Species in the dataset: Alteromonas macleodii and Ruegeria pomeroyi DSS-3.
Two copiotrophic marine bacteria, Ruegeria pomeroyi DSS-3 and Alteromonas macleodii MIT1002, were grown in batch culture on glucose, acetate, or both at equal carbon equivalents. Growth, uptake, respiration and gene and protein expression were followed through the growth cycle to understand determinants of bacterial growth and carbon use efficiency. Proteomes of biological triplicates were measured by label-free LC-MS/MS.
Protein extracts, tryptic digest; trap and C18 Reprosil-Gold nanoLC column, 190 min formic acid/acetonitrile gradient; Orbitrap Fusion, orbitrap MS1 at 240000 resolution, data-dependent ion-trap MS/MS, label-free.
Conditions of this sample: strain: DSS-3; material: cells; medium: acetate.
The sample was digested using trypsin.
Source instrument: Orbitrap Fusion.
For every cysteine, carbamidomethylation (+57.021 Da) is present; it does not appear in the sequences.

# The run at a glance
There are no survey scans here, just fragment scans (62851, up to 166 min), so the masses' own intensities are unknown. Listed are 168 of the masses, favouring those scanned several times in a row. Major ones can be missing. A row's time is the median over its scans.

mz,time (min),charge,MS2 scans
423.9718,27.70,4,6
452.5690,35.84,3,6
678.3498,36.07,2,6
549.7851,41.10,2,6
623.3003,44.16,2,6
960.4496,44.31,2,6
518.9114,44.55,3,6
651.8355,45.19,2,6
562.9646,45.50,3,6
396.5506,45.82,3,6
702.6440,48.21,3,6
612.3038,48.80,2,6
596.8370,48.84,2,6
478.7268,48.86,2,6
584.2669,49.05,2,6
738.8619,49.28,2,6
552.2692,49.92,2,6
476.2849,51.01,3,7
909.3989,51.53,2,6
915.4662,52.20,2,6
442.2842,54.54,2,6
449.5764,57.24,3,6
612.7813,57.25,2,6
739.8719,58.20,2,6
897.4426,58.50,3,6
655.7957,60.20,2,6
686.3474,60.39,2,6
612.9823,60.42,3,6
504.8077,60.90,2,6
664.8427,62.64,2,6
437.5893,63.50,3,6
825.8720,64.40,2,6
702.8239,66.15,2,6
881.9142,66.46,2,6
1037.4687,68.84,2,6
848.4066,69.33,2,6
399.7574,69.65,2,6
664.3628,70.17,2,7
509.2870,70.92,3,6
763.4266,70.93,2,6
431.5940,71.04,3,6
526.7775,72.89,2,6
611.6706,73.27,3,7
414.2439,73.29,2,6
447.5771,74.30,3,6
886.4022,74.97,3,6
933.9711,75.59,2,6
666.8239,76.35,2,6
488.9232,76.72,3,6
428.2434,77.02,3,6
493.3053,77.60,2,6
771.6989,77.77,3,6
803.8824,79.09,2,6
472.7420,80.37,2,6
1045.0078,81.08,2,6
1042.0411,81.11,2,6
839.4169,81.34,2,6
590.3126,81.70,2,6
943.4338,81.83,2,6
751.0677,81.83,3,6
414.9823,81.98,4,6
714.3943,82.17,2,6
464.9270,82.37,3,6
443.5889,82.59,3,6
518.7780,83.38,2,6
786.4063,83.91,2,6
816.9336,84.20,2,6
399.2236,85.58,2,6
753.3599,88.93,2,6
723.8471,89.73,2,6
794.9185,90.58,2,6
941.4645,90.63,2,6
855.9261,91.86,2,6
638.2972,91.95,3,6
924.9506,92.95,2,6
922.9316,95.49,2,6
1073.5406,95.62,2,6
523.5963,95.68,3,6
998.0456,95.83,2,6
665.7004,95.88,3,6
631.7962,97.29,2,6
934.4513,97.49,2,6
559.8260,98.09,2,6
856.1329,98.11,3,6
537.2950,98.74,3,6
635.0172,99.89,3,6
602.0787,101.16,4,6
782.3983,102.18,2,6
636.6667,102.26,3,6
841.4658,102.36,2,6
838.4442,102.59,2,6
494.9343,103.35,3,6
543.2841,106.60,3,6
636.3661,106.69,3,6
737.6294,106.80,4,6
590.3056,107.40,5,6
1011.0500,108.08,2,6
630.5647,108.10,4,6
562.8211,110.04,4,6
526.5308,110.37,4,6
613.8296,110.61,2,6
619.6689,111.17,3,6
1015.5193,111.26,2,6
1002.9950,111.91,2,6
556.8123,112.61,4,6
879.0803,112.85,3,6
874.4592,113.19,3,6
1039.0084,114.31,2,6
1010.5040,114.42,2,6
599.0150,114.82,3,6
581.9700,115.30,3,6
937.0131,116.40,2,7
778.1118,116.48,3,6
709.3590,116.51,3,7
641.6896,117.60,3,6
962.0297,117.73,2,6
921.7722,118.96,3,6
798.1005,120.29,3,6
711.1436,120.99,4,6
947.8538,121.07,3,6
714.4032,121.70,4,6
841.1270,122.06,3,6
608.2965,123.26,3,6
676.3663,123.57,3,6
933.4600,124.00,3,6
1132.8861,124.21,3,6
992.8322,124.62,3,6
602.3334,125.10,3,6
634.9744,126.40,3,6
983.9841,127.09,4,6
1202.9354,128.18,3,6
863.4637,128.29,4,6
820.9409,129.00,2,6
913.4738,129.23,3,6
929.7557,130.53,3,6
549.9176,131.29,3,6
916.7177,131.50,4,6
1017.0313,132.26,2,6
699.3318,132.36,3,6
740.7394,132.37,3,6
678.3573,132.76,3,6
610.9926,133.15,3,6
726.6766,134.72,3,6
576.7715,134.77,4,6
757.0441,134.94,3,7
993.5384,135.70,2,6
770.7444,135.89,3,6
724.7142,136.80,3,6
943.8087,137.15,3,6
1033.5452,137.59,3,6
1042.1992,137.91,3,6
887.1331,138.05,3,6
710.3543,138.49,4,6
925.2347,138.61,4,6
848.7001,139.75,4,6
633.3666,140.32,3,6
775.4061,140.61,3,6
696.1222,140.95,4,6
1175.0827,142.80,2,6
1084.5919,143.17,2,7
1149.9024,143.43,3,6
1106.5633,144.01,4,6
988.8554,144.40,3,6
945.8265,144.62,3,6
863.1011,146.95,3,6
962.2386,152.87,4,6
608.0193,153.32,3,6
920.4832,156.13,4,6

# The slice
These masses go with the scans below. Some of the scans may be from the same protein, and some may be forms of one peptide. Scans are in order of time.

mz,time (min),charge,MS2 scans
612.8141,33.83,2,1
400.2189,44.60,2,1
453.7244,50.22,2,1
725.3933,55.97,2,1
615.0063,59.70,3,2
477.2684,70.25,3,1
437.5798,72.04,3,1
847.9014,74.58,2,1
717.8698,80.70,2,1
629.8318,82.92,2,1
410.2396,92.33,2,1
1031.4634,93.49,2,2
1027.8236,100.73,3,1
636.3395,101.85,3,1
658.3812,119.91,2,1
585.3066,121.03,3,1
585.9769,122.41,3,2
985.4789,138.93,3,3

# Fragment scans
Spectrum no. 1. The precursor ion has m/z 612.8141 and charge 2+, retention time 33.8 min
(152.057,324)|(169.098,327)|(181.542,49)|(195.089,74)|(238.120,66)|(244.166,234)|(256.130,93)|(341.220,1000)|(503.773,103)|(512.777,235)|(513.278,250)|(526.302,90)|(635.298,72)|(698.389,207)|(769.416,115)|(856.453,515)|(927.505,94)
Fragment matches: 244.166 (y2), 341.220 (y3), 526.302 (y5), 698.389 (y7), 769.416 (y8), 856.453 (y9), 927.505 (y10), 512.777 (y11++), 503.773 (y11-H2O++), 169.098 (int AP), 238.120 (int PAS-H2O), 256.130 (int PAS), 513.278 (y11++ 13C)
Proposed peptide: EAPASATAGQPPK
Probability correct: 0.99

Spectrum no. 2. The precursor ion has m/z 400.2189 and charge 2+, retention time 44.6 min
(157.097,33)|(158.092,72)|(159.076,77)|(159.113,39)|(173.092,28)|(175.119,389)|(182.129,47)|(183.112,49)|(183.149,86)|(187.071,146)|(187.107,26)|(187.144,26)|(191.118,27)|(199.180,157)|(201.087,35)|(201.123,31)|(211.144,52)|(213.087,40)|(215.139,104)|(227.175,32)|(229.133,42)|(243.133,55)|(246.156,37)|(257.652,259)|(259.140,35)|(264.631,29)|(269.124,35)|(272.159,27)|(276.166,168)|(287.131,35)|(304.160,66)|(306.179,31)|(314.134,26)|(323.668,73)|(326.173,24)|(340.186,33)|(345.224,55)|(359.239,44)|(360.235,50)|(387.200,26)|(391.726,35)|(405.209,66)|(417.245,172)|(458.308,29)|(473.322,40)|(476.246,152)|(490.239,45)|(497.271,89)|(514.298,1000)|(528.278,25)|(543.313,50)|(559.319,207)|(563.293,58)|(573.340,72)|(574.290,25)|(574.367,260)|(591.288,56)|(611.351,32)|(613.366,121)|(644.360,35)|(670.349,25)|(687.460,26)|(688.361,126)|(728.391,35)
Fragment matches: 175.119 (y1), 304.160 (y2), 417.245 (y3), 514.298 (y4), 257.652 (y4++), 613.366 (y5), 728.391 (y6), 187.071 (b2), 158.092 (y1-NH3), 287.131 (y2-NH3), 497.271 (y4-NH3), 159.076 (a2), 183.149 (int PL-CO), 211.144 (int PL), 215.139 (int LE-CO), 243.133 (int LE), 340.186 (int PLE)
Proposed peptide: ADVPLER
Probability correct: 0.99
Likely interfering peptide: AFRDTMAETR (3+), giving 276.166 (y2), 405.209 (y3), 476.246 (y4), 490.239 (b4), 591.288 (b5)

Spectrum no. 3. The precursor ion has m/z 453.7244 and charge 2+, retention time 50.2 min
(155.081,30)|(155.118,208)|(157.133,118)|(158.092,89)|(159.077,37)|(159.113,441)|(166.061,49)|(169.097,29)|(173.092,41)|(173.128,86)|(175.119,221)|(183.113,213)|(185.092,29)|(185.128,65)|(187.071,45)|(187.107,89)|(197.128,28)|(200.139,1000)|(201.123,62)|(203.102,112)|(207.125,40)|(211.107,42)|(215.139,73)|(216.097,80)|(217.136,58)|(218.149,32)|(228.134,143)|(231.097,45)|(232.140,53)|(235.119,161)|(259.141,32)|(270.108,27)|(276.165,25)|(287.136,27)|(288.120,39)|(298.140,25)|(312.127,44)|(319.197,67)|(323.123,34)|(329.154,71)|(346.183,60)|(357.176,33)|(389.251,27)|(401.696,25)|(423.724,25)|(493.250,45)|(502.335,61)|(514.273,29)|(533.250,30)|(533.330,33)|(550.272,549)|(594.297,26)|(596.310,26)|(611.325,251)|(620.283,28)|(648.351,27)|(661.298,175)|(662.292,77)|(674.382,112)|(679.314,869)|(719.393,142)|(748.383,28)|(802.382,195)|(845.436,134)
Fragment matches: 175.119 (y1), 232.140 (y2), 346.183 (y3), 493.250 (y4), 550.272 (y5), 679.314 (y6), 228.134 (b2), 357.176 (b3), 158.092 (y1-NH3), 329.154 (y3-NH3), 533.250 (y5-NH3), 661.298 (y6-H2O), 662.292 (y6-NH3), 211.107 (b2-NH3), 200.139 (a2), 159.077 (int EG-CO), 187.071 (int EG)
Proposed peptide: NIEGFNGR
Probability correct: 0.99
Likely interfering peptide: TEGDILTR (2+), giving 231.097 (b2), 276.165 (y2), 288.120 (b3), 389.251 (y3), 502.335 (y4), 674.382 (y6)

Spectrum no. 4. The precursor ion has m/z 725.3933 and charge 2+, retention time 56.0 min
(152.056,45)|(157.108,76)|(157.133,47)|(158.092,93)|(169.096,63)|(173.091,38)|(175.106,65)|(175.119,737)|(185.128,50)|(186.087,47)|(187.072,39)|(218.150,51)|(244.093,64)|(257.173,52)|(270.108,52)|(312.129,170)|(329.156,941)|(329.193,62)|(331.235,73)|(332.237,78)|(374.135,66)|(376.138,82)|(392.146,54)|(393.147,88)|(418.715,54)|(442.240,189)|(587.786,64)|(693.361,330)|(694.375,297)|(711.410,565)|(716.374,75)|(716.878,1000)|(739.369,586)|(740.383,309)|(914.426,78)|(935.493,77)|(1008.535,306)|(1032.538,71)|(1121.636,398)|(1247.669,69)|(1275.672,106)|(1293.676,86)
Fragment matches: 175.119 (y1), 711.410 (y7), 1008.535 (y10), 1121.636 (y11), 1293.676 (y13), 329.156 (b3), 442.240 (b4), 739.369 (b7), 418.715 (b8++), 1032.538 (b10), 1275.672 (b13), 157.108 (y1-H2O), 158.092 (y1-NH3), 694.375 (y7-NH3), 312.129 (b3-NH3), 1247.669 (a13), 716.878 (prec-NH3++), 169.096 (int PA), 173.091 (int TA)
Proposed peptide: RGDLPAEPPVTAAR
Probability correct: 0.99

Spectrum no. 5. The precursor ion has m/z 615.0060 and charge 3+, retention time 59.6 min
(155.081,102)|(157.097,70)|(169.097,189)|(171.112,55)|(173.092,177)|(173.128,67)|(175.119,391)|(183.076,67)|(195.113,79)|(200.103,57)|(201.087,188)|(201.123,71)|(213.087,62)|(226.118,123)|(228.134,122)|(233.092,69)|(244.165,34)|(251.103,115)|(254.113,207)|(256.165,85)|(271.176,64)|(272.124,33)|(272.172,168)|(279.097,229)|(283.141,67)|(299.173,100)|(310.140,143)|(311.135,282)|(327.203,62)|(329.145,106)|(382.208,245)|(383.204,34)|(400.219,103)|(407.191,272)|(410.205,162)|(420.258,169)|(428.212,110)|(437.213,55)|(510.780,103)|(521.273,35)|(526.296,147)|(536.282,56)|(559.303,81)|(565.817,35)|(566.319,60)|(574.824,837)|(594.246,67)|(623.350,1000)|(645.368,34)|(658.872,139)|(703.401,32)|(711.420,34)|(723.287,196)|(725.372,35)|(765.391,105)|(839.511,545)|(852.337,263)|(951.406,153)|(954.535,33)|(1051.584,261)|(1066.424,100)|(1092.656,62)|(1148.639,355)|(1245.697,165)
Fragment matches: 839.511 (y7), 420.258 (y7++), 954.535 (y8), 1051.584 (y9), 526.296 (y9++), 1148.639 (y10), 574.824 (y10++), 1245.697 (y11), 623.350 (y11++), 658.872 (y12++), 201.087 (b2), 272.124 (b3), 329.145 (b4), 428.212 (b5), 565.817 (y10-H2O++), 183.076 (b2-H2O), 254.113 (b3-H2O), 311.135 (b4-H2O), 410.205 (b5-H2O), 173.092 (a2), 400.219 (a5), 157.097 (int GV), 169.097 (int AP), 171.112 (int VA), 195.113 (int PP), 200.103 (int AAG), 213.087 (int PD), 226.118 (int PQ), 228.134 (int AGV), 256.165 (int GVV), 299.173 (int AAGV), 310.140 (int PPD), 327.203 (int AGVV), 407.191 (int PPPD)
Proposed peptide: EAAGVVAPPPDPQRPLTK
Probability correct: 0.99
Likely interfering peptide: YDVEECMQR (2+), giving 175.119 (y1), 279.097 (b2), 594.246 (y4), 723.287 (y5), 852.337 (y6), 951.406 (y7), 1066.424 (y8)

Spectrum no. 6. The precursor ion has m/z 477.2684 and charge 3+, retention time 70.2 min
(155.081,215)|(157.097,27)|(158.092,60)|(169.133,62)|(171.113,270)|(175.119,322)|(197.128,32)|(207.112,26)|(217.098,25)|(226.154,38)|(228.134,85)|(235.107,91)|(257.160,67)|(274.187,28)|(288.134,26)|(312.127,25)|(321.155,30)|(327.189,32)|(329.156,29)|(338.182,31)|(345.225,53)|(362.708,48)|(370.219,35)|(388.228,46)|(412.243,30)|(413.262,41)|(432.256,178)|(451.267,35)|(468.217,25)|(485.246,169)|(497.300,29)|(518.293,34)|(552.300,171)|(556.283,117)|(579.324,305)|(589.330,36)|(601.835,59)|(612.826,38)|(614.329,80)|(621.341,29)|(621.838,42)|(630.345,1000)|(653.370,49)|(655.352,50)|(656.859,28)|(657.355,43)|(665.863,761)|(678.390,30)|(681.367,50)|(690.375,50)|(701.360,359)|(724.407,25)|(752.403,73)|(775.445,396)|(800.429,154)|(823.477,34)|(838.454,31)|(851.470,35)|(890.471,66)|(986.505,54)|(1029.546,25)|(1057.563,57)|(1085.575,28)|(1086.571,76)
Fragment matches: 175.119 (y1), 274.187 (y2), 345.225 (y3), 432.256 (y4), 579.324 (y5), 678.390 (y6), 775.445 (y7), 388.228 (y7++), 890.471 (y8), 552.300 (y10++), 601.835 (y11++), 630.345 (y12++), 665.863 (y13++), 171.113 (b2), 228.134 (b3), 655.352 (b7), 752.403 (b8), 851.470 (b9), 1085.575 (b11), 158.092 (y1-NH3), 257.160 (y2-NH3), 1029.546 (y9-NH3), 1086.571 (y10-NH3), 621.341 (y12-H2O++), 621.838 (y12-NH3++), 656.859 (y13-H2O++), 657.355 (y13-NH3++), 724.407 (a8), 823.477 (a9), 157.097 (int GV), 169.133 (int PV-CO), 197.128 (int PV), 207.112 (int FS-CO), 217.098 (int FS-H2O), 235.107 (int FS), 329.156 (int GRD), 370.219 (int GVGR)
Proposed peptide: VAGVGRDPVFSAVR
Probability correct: 0.99

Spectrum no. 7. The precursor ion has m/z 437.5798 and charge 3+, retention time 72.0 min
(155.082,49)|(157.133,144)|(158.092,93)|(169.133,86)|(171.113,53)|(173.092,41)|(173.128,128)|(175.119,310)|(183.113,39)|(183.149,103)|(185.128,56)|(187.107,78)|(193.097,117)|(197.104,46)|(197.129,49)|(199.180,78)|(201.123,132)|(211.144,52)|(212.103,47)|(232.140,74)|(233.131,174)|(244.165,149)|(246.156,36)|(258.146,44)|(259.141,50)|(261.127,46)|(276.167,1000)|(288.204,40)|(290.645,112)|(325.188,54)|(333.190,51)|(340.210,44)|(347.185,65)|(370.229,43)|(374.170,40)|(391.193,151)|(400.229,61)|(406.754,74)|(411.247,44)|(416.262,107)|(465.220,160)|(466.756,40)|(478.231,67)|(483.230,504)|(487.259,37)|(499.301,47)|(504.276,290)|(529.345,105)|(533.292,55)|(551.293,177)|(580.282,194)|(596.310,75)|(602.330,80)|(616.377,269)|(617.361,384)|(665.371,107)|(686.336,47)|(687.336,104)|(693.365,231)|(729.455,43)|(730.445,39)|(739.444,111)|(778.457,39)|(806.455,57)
Fragment matches: 175.119 (y1), 276.167 (y2), 391.193 (y3), 504.276 (y4), 617.361 (y5), 730.445 (y6), 483.230 (b5), 580.282 (b6), 290.645 (b6++), 693.365 (b7), 347.185 (b7++), 806.455 (b8), 158.092 (y1-NH3), 259.141 (y2-NH3), 374.170 (y3-NH3), 197.104 (b2-NH3), 465.220 (b5-H2O), 665.371 (a7), 778.457 (a8), 155.082 (int GP), 183.149 (int PL-CO), 211.144 (int PL)
Proposed peptide: GRGPDPLLLDTR as its M+1 isotope
Probability correct: 0.99

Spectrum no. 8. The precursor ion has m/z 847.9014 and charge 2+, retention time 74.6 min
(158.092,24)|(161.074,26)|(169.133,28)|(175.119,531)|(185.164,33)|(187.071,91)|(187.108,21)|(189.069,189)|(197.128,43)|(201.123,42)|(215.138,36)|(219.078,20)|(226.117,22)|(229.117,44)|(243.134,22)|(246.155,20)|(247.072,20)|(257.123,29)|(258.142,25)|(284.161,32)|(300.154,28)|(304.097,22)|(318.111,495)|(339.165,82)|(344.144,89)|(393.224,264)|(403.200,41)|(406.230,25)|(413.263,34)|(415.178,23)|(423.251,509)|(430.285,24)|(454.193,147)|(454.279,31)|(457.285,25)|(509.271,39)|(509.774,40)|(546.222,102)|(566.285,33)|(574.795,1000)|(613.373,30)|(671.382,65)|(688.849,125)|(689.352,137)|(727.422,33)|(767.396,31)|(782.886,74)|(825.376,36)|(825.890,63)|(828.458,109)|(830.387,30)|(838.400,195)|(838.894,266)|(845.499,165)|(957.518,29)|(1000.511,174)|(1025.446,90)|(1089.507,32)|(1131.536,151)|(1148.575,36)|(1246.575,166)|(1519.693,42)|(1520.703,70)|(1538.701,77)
Fragment matches: no assignments
Proposed peptide: no confident match

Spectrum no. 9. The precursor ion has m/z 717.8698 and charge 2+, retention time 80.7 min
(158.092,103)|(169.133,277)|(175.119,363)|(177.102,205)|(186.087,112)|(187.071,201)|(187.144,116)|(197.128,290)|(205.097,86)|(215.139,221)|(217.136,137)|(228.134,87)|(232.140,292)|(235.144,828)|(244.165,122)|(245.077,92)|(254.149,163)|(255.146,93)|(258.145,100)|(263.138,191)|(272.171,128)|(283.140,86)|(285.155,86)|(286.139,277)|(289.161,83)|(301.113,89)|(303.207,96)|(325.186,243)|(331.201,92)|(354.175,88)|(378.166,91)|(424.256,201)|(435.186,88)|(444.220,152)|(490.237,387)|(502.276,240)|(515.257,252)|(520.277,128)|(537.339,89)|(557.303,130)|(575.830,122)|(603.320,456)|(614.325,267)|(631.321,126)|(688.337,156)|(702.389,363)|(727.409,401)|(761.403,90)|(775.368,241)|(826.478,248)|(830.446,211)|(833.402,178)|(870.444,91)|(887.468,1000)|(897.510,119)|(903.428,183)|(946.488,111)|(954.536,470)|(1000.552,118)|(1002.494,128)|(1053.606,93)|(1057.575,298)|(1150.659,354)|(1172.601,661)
Fragment matches: 175.119 (y1), 232.140 (y2), 289.161 (y3), 490.237 (y5), 603.320 (y6), 702.389 (y7), 830.446 (y8), 887.468 (y9), 1000.552 (y10), 1057.575 (y11), 1172.601 (y12), 263.138 (b2), 378.166 (b3), 435.186 (b4), 158.092 (y1-NH3), 870.444 (y9-NH3), 235.144 (a2), 186.087 (int GQ), 228.134 (int QV), 285.155 (int GQV)
Proposed peptide: YVDGLGQVISNGGR
Probability correct: 0.99
Likely interfering peptide: GEVPVGAVIVAPDGR (2+), giving 187.071 (b2), 286.139 (b3), 444.220 (y4), 515.257 (y5), 614.325 (y6), 727.409 (y7), 826.478 (y8), 897.510 (y9), 954.536 (y10), 1053.606 (y11), 1150.659 (y12)

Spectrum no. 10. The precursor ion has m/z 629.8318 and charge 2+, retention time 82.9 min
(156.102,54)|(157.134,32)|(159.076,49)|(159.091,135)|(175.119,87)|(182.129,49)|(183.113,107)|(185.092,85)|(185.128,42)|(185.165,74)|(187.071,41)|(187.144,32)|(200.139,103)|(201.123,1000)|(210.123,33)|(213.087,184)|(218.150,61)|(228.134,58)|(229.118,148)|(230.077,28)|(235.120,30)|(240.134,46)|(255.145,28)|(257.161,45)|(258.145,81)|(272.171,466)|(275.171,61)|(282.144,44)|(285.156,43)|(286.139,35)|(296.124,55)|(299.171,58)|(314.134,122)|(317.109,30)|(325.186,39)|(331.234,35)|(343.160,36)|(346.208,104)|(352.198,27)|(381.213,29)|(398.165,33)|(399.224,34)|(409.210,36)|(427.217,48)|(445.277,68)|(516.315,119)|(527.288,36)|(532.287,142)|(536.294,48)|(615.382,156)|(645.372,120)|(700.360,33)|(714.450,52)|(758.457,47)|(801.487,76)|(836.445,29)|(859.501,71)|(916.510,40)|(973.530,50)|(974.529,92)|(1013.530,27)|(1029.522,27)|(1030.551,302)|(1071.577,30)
Fragment matches: 218.150 (y2), 331.234 (y3), 445.277 (y4), 516.315 (y5), 615.382 (y6), 714.450 (y7), 801.487 (y8), 916.510 (y9), 973.530 (y10), 1030.551 (y11), 229.118 (b2), 286.139 (b3), 343.160 (b4), 200.139 (y2-H2O), 1013.530 (y11-NH3), 201.123 (a2), 258.145 (a3), 157.134 (int LA-CO), 185.128 (int LA), 228.134 (int NL), 230.077 (int GGD), 285.156 (int VAN), 299.171 (int ANL), 317.109 (int GGDS)
Proposed peptide: DIGGDSVVANLAK
Probability correct: 0.90

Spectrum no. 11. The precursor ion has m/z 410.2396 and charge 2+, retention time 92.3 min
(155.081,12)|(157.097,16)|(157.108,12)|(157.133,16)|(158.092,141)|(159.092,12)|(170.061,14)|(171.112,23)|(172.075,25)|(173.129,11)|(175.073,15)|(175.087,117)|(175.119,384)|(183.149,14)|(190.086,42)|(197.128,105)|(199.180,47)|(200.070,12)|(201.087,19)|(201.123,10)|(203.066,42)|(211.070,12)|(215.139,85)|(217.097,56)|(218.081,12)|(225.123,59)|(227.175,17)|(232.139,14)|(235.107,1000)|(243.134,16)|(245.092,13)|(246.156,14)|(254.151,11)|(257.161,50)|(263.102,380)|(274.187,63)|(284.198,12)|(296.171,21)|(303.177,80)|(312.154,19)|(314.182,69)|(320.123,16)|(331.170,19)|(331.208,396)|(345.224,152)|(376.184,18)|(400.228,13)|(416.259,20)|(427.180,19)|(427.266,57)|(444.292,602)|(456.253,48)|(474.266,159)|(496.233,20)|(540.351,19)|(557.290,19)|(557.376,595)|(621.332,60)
Fragment matches: 175.119 (y1), 274.187 (y2), 331.208 (y3), 444.292 (y4), 557.376 (y5), 263.102 (b2), 376.184 (b3), 157.108 (y1-H2O), 158.092 (y1-NH3), 257.161 (y2-NH3), 314.182 (y3-NH3), 427.266 (y4-NH3), 540.351 (y5-NH3), 245.092 (b2-H2O), 235.107 (a2), 157.097 (int GV), 171.112 (int LG), 199.180 (int LL-CO), 227.175 (int LL), 284.198 (int LLG)
Proposed peptide: DFLLGVR
Probability correct: 0.99

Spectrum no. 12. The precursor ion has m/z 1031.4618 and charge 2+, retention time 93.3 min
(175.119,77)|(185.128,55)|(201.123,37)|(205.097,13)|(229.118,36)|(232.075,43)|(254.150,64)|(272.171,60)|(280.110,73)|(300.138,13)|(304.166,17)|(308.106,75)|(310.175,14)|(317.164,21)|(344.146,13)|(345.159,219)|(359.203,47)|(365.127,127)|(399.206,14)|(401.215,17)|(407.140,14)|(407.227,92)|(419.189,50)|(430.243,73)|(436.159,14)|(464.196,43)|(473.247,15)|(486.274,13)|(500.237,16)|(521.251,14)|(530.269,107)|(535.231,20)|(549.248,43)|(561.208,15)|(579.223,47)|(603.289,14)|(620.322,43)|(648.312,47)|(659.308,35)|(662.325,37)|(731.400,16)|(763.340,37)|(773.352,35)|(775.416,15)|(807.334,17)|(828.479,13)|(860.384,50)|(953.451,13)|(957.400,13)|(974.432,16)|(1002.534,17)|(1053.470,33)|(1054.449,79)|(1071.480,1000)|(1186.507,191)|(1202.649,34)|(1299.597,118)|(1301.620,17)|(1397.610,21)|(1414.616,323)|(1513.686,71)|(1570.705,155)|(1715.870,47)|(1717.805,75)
Fragment matches: 175.119 (y1), 272.171 (y2), 359.203 (y3), 473.247 (y4), 530.269 (y5), 659.308 (y6), 773.352 (y7), 860.384 (y8), 974.432 (y9), 1071.480 (y10), 1186.507 (y11), 1299.597 (y12), 1414.616 (y13), 1513.686 (y14), 1570.705 (y15), 185.128 (b2), 345.159 (b3), 549.248 (b5), 648.312 (b6), 763.340 (b7), 957.400 (y9-NH3), 1053.470 (y10-H2O), 1054.449 (y10-NH3), 317.164 (a3), 521.251 (a5), 620.322 (a6), 201.123 (int DL-CO), 205.097 (int FG), 229.118 (int DL), 232.075 (int AC), 280.110 (int CF-CO), 304.166 (int FGV), 308.106 (int CF), 344.146 (int DLD), 365.127 (int CFG), 419.189 (int FGVD), 464.196 (int CFGV)
Proposed peptide: LACFGVDLDPNSNEGNSPR
Probability correct: 0.90

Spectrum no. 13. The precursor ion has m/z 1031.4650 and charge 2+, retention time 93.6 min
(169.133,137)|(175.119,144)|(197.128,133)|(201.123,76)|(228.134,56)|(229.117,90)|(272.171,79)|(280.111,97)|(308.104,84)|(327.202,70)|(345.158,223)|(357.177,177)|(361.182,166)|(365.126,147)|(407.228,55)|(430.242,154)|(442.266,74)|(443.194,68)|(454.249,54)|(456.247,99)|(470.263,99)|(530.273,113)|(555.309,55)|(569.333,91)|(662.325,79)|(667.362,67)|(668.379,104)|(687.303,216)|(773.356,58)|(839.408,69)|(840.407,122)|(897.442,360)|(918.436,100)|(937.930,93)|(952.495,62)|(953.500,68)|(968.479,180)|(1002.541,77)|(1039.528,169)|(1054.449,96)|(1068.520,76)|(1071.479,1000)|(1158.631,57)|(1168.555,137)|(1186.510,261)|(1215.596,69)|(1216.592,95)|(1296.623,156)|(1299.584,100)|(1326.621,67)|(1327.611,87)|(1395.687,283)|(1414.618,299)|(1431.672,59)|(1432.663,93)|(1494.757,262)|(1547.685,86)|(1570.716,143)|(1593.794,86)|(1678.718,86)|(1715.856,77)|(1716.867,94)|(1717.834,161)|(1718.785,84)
Same precursor as scan 12 and at about the same time. The peaks in common include that scan's y2, y5, y7, y10, y11, y12, y13 and y15.
Fragment matches: 175.119 (y1), 272.171 (y2), 530.273 (y5), 773.356 (y7), 1071.479 (y10), 1186.510 (y11), 1299.584 (y12), 1414.618 (y13), 1570.716 (y15), 345.158 (b3), 1054.449 (y10-NH3), 365.126 (int CFG)
Proposed peptide: LACFGVDLDPNSNEGNSPR
Probability correct: 0.99
Likely interfering peptide: IENLVVVQEAAPLPGGDGER (2+), giving 357.177 (b3), 361.182 (y3), 470.263 (b4), 569.333 (b5), 687.303 (y7), 897.442 (y9), 968.479 (y10), 1168.555 (y12), 1296.623 (y13), 1395.687 (y14), 1494.757 (y15)

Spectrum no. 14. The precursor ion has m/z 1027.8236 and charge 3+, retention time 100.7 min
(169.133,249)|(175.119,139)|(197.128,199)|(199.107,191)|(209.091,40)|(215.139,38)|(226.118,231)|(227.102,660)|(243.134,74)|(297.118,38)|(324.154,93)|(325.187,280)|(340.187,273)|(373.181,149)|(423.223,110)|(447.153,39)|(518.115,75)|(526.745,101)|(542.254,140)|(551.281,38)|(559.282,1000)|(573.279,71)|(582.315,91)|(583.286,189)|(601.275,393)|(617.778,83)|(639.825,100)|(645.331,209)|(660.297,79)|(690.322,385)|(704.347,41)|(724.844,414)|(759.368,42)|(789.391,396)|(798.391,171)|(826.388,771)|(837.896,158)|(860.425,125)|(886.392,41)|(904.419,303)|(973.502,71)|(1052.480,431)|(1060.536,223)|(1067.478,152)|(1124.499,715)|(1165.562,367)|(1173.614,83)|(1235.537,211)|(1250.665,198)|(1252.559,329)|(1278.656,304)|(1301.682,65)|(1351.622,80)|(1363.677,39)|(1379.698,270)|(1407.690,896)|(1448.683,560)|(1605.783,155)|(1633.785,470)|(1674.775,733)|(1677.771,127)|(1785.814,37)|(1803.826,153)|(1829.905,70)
Fragment matches: 175.119 (y1), 559.282 (y5), 690.322 (y6), 789.391 (y7), 904.419 (y8), 1067.478 (y9), 1124.499 (y10), 1252.559 (y11), 1351.622 (y12), 1448.683 (y13), 724.844 (y13++), 1674.775 (y15), 837.896 (y15++), 1803.826 (y16), 373.181 (b3), 601.275 (b5), 826.388 (b7), 1052.480 (b9), 526.745 (b9++), 1165.562 (b10), 583.286 (b10++), 1278.656 (b11), 639.825 (b11++), 1407.690 (b12), 704.347 (b12++), 1633.785 (b14), 1829.905 (b16), 542.254 (y5-NH3), 1235.537 (y11-NH3), 617.778 (y11-H2O++), 1785.814 (y16-H2O), 573.279 (a5), 798.391 (a7), 1379.698 (a12), 1605.783 (a14), 169.133 (int PV-CO), 197.128 (int PV), 199.107 (int EP-CO), 209.091 (int EP-H2O), 215.139 (int EL-CO), 226.118 (int PQ), 227.102 (int EP), 243.134 (int EL), 324.154 (int PEP), 325.187 (int PVQ), 340.187 (int PEL), 423.223 (int PEPV), 551.281 (int PEPVQ), 582.315 (int PELIE), 660.297 (int PVQGYD)
Proposed peptide: RSEPMPQPELIEPEPVQGYDVMPGTER
Probability correct: 0.99

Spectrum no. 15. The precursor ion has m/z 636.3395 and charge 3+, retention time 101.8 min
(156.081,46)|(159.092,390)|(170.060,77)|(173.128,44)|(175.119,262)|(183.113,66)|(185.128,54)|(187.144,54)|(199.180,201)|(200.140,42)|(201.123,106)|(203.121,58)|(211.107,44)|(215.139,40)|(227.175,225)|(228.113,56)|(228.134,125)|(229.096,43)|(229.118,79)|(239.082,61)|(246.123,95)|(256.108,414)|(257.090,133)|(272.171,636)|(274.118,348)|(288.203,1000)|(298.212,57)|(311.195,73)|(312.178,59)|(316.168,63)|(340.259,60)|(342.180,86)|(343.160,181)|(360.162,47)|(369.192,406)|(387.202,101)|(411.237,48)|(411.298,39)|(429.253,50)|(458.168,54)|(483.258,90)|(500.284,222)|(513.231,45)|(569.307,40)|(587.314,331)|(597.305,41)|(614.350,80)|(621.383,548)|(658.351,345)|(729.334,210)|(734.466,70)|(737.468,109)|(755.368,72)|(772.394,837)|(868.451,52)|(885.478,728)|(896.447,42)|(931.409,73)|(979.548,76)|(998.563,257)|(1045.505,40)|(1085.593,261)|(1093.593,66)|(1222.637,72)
Fragment matches: no assignments
Proposed peptide: no confident match
Several fragments fit a peptide of similar m/z: LNDIMVENGGMIPLVHR (3+), giving 175.119 (y1), 228.134 (b2), 312.178 (y2), 343.160 (b3), 621.383 (y5), 734.466 (y6), 979.548 (y9), 1093.593 (y10), 1222.637 (y11)

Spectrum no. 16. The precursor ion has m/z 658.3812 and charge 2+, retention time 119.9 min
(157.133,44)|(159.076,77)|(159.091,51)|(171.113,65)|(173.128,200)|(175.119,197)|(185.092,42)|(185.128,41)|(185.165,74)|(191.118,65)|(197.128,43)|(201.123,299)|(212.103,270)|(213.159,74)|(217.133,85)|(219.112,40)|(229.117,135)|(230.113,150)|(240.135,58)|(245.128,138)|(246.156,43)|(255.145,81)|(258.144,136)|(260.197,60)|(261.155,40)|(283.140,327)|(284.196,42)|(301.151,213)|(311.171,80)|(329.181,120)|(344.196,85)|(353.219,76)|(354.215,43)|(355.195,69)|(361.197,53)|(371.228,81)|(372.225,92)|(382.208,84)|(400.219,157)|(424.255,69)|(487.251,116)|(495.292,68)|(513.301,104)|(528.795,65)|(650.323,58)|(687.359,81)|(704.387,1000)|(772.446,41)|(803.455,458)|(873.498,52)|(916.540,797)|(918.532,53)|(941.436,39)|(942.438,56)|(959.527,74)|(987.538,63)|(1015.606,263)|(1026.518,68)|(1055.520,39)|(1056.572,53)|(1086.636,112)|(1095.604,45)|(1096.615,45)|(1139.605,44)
Fragment matches: 175.119 (y1), 361.197 (y2), 704.387 (y5), 803.455 (y6), 916.540 (y7), 1015.606 (y8), 1086.636 (y9), 230.113 (b3), 301.151 (b4), 400.219 (b5), 513.301 (b6), 687.359 (y5-NH3), 212.103 (b3-H2O), 283.140 (b4-H2O), 382.208 (b5-H2O), 495.292 (b6-H2O), 372.225 (a5), 159.076 (int AS), 171.113 (int AV), 185.165 (int VL-CO), 197.128 (int VP), 213.159 (int VL), 217.133 (int PF-CO), 240.135 (int SAV-H2O), 245.128 (int PF), 258.144 (int SAV), 284.196 (int AVL), 329.181 (int ASAV), 344.196 (int VPF), 371.228 (int SAVL), 159.091 (Imm-W)
Proposed peptide: AASAVLVPFVWR
Probability correct: 0.99

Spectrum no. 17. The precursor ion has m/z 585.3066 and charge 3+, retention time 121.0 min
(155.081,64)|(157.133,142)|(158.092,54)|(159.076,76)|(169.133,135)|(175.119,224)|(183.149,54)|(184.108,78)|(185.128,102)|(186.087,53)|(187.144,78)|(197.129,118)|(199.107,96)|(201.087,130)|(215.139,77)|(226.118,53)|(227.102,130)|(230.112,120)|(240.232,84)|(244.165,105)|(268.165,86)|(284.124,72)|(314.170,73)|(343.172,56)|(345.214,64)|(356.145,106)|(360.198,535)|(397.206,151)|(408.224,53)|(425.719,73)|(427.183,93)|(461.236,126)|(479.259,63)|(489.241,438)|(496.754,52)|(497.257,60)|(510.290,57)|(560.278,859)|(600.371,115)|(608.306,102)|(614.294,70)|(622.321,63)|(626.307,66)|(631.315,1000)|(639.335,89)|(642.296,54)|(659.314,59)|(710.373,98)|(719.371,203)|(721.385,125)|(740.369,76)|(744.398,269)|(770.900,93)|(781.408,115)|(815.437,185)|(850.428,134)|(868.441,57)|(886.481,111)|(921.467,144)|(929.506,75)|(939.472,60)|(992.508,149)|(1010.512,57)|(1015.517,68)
Fragment matches: 175.119 (y1), 360.198 (y3), 489.241 (y4), 560.278 (y5), 631.315 (y6), 744.398 (y7), 815.437 (y8), 408.224 (y8++), 886.481 (y9), 1015.517 (y10), 230.112 (b3), 626.307 (b7), 868.441 (b9), 939.472 (b10), 1010.512 (b11), 158.092 (y1-NH3), 343.172 (y3-NH3), 614.294 (y6-NH3), 479.259 (b6-H2O), 608.306 (b7-H2O), 721.385 (b8-H2O), 850.428 (b9-H2O), 921.467 (b10-H2O), 992.508 (b11-H2O), 157.133 (int AL-CO), 159.076 (int GT), 169.133 (int PV-CO), 185.128 (int AL), 186.087 (int GQ), 197.129 (int PV), 199.107 (int TP), 201.087 (int AE), 268.165 (int PVA), 314.170 (int AEI), 397.206 (int PVAE), 510.290 (int PVAEI), 639.335 (int PVAEIE)
Proposed peptide: AGTPVAEIEAALAAEGQR
Probability correct: 0.99

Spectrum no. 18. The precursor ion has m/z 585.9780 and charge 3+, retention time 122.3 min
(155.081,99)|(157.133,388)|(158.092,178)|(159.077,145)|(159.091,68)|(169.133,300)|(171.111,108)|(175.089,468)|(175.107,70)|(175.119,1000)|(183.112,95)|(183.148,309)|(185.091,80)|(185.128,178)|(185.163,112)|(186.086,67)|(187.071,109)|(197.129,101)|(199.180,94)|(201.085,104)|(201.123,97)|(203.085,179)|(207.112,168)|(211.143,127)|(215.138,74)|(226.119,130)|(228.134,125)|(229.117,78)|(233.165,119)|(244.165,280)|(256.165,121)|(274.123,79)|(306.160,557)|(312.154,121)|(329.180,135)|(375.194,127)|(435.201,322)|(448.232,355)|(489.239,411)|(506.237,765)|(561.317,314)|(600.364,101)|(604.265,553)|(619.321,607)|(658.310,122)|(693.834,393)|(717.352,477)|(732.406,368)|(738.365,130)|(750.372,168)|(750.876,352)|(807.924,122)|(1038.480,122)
Fragment matches: 175.119 (y1), 306.160 (y2), 435.201 (y3), 506.237 (y4), 619.321 (y5), 732.406 (y6), 203.085 (b2), 274.123 (b3), 158.092 (y1-NH3), 175.089 (a2), 226.119 (int AGP), 312.154 (int PVD)
Proposed peptide: AMAGPLPVDTALLAEMR
Probability correct: 0.99

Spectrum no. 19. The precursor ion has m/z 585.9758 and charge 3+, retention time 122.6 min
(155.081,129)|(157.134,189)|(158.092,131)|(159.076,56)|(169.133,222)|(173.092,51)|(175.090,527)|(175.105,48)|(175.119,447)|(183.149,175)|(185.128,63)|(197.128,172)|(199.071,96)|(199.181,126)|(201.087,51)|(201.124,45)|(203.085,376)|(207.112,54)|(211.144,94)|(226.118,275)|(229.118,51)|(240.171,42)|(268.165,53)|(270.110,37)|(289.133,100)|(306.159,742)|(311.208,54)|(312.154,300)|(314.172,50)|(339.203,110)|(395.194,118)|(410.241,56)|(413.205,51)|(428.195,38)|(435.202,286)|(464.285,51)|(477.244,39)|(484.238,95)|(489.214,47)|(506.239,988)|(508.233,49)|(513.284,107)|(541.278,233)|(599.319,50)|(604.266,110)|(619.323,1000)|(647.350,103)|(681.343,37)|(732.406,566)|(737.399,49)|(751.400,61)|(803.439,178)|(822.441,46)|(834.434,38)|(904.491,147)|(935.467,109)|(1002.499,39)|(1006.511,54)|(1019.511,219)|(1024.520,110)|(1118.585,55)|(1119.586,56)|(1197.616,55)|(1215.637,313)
Same precursor as scan 18 and at about the same time. Recurring here: scan 18's b2, y1, y2, y3, y4, y5 and y6.
Fragment matches: 175.119 (y1), 306.159 (y2), 435.202 (y3), 506.239 (y4), 619.323 (y5), 732.406 (y6), 803.439 (y7), 904.491 (y8), 1019.511 (y9), 1118.585 (y10), 1215.637 (y11), 203.085 (b2), 428.195 (b5), 541.278 (b6), 737.399 (b8), 1024.520 (b11), 158.092 (y1-NH3), 289.133 (y2-NH3), 489.214 (y4-NH3), 1002.499 (y9-NH3), 599.319 (y11-H2O++), 935.467 (b10-H2O), 1006.511 (b11-H2O), 1119.586 (b12-H2O), 175.090 (a2), 513.284 (a6), 155.081 (int GP), 157.134 (int AL-CO), 169.133 (int PV-CO), 173.092 (int TA), 183.149 (int PL-CO), 185.128 (int AL), 197.128 (int PV), 201.087 (int AE), 211.144 (int PL), 226.118 (int AGP), 268.165 (int GPL), 312.154 (int PVD), 314.172 (int LAE), 339.203 (int AGPL), 413.205 (int PVDT), 484.238 (int PVDTA)
Proposed peptide: AMAGPLPVDTALLAEMR
Probability correct: 0.99

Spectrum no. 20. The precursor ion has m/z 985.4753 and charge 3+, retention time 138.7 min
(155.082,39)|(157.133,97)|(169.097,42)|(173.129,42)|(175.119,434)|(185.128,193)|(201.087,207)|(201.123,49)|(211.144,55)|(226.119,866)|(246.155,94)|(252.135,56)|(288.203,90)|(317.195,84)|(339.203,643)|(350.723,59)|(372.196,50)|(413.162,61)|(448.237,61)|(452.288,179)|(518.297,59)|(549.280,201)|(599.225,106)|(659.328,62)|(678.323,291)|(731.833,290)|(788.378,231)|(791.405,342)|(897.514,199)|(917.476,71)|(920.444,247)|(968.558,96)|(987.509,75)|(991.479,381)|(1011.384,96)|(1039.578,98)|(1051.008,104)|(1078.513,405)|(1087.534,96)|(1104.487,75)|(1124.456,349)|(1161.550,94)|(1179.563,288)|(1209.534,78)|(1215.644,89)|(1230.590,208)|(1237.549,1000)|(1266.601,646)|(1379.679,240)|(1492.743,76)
Fragment matches: 175.119 (y1), 246.155 (y2), 317.195 (y3), 448.237 (y4), 549.280 (y5), 678.323 (y6), 791.405 (y7), 920.444 (y8), 991.479 (y9), 1078.513 (y10), 1179.563 (y11), 1266.601 (y12), 1379.679 (y13), 1492.743 (y14), 599.225 (b6), 1011.384 (b10), 1124.456 (b11), 1237.549 (b12), 731.833 (b14++), 788.378 (b15++), 1161.550 (y11-H2O), 169.097 (int PA), 173.129 (int LS-CO), 201.087 (int AE), 201.123 (int LS), 211.144 (int LP), 226.119 (int PQ), 339.203 (int LPQ), 413.162 (int PAED), 452.288 (int LLPQ)
Proposed peptide: MTDGGHPAEDLLPQLLSTSAELETMAAR
Probability correct: 0.99

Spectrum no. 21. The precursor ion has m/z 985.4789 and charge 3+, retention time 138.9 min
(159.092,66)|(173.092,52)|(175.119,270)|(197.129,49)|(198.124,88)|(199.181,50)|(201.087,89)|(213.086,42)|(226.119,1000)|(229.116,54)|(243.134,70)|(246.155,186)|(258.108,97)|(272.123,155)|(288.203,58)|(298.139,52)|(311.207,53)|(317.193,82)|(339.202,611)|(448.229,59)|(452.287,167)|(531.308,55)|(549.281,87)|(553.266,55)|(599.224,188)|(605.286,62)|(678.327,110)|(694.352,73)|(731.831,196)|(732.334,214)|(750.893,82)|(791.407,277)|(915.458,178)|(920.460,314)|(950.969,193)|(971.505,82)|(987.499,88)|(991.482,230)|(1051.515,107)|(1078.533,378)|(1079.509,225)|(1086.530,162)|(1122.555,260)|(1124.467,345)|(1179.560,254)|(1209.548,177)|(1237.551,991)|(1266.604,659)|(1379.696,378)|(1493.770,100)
The same precursor as scan 20 and at about the same time. Recurring here: that scan's y6, y7, y8, y9, y10, y11, y12 and y13.
Fragment matches: 175.119 (y1), 246.155 (y2), 317.193 (y3), 448.229 (y4), 549.281 (y5), 678.327 (y6), 791.407 (y7), 920.460 (y8), 991.482 (y9), 1078.533 (y10), 1179.560 (y11), 1266.604 (y12), 1379.696 (y13), 599.224 (b6), 1124.467 (b11), 1237.551 (b12), 731.831 (b14++), 173.092 (int AE-CO), 198.124 (int PQ-CO), 201.087 (int AE), 226.119 (int PQ), 229.116 (int DL), 243.134 (int EL), 298.139 (int PAE), 339.202 (int LPQ), 452.287 (int LLPQ), 732.334 (b14++ 13C)
Proposed peptide: MTDGGHPAEDLLPQLLSTSAELETMAAR
Probability correct: 0.99

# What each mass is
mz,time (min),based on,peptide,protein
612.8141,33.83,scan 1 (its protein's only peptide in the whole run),EAPASATAGQPPK,DsrE/DsrF-like family protein (Q5LT00) (rests on one peptide)
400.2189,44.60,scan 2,ADVPLER,kdtA
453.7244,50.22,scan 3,NIEGFNGR,DNA translocase FtsK (Q5LMZ6)
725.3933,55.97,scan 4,RGDLPAEPPVTAAR,DNA translocase FtsK (Q5LMZ6)
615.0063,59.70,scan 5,EAAGVVAPPPDPQRPLTK,DNA translocase FtsK (Q5LMZ6)
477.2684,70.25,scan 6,VAGVGRDPVFSAVR,ackA
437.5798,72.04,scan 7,GRGPDPLLLDTR as its M+1 isotope,DNA translocase FtsK (Q5LMZ6)
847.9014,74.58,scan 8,no label,-
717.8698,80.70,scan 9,YVDGLGQVISNGGR,glcE
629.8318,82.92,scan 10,DIGGDSVVANLAK,DNA translocase FtsK (Q5LMZ6)
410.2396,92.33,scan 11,DFLLGVR,glcE
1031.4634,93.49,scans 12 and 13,LACFGVDLDPNSNEGNSPR,ackA
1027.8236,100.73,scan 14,RSEPMPQPELIEPEPVQGYDVMPGTER,DNA translocase FtsK (Q5LMZ6)
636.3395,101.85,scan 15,no label,-
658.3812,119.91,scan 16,AASAVLVPFVWR,kdtA
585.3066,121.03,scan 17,AGTPVAEIEAALAAEGQR,glcE
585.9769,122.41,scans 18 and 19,AMAGPLPVDTALLAEMR,kdtA
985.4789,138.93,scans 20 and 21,MTDGGHPAEDLLPQLLSTSAELETMAAR,DUF3422 domain-containing protein (Q5LPN0)

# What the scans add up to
- Scans 2, 16, 18 and 19: 3 peptides of 3-deoxy-D-manno-octulosonic acid transferase (kdtA, Q5LPP8). These scans cover residues 17-28, 37-43 and 219-235 of its 432 residues.
- Scans 3, 4, 5, 7, 10 and 14: 6 peptides of DNA translocase FtsK (SPO3416, Q5LMZ6). These scans cover residues 286-312, 326-343, 346-357, 359-372, 628-640 and 731-738 of its 998 residues.
- Scans 6, 12 and 13: 2 peptides of Acetate kinase (ackA, Q5LWR6). These scans cover residues 34-47 and 344-362 of its 394 residues.
- Scans 9, 11 and 17: 3 peptides of Glycolate oxidase, GlcE subunit (glcE, Q5LMT3). These scans cover residues 60-77 and 118-138 of its 362 residues.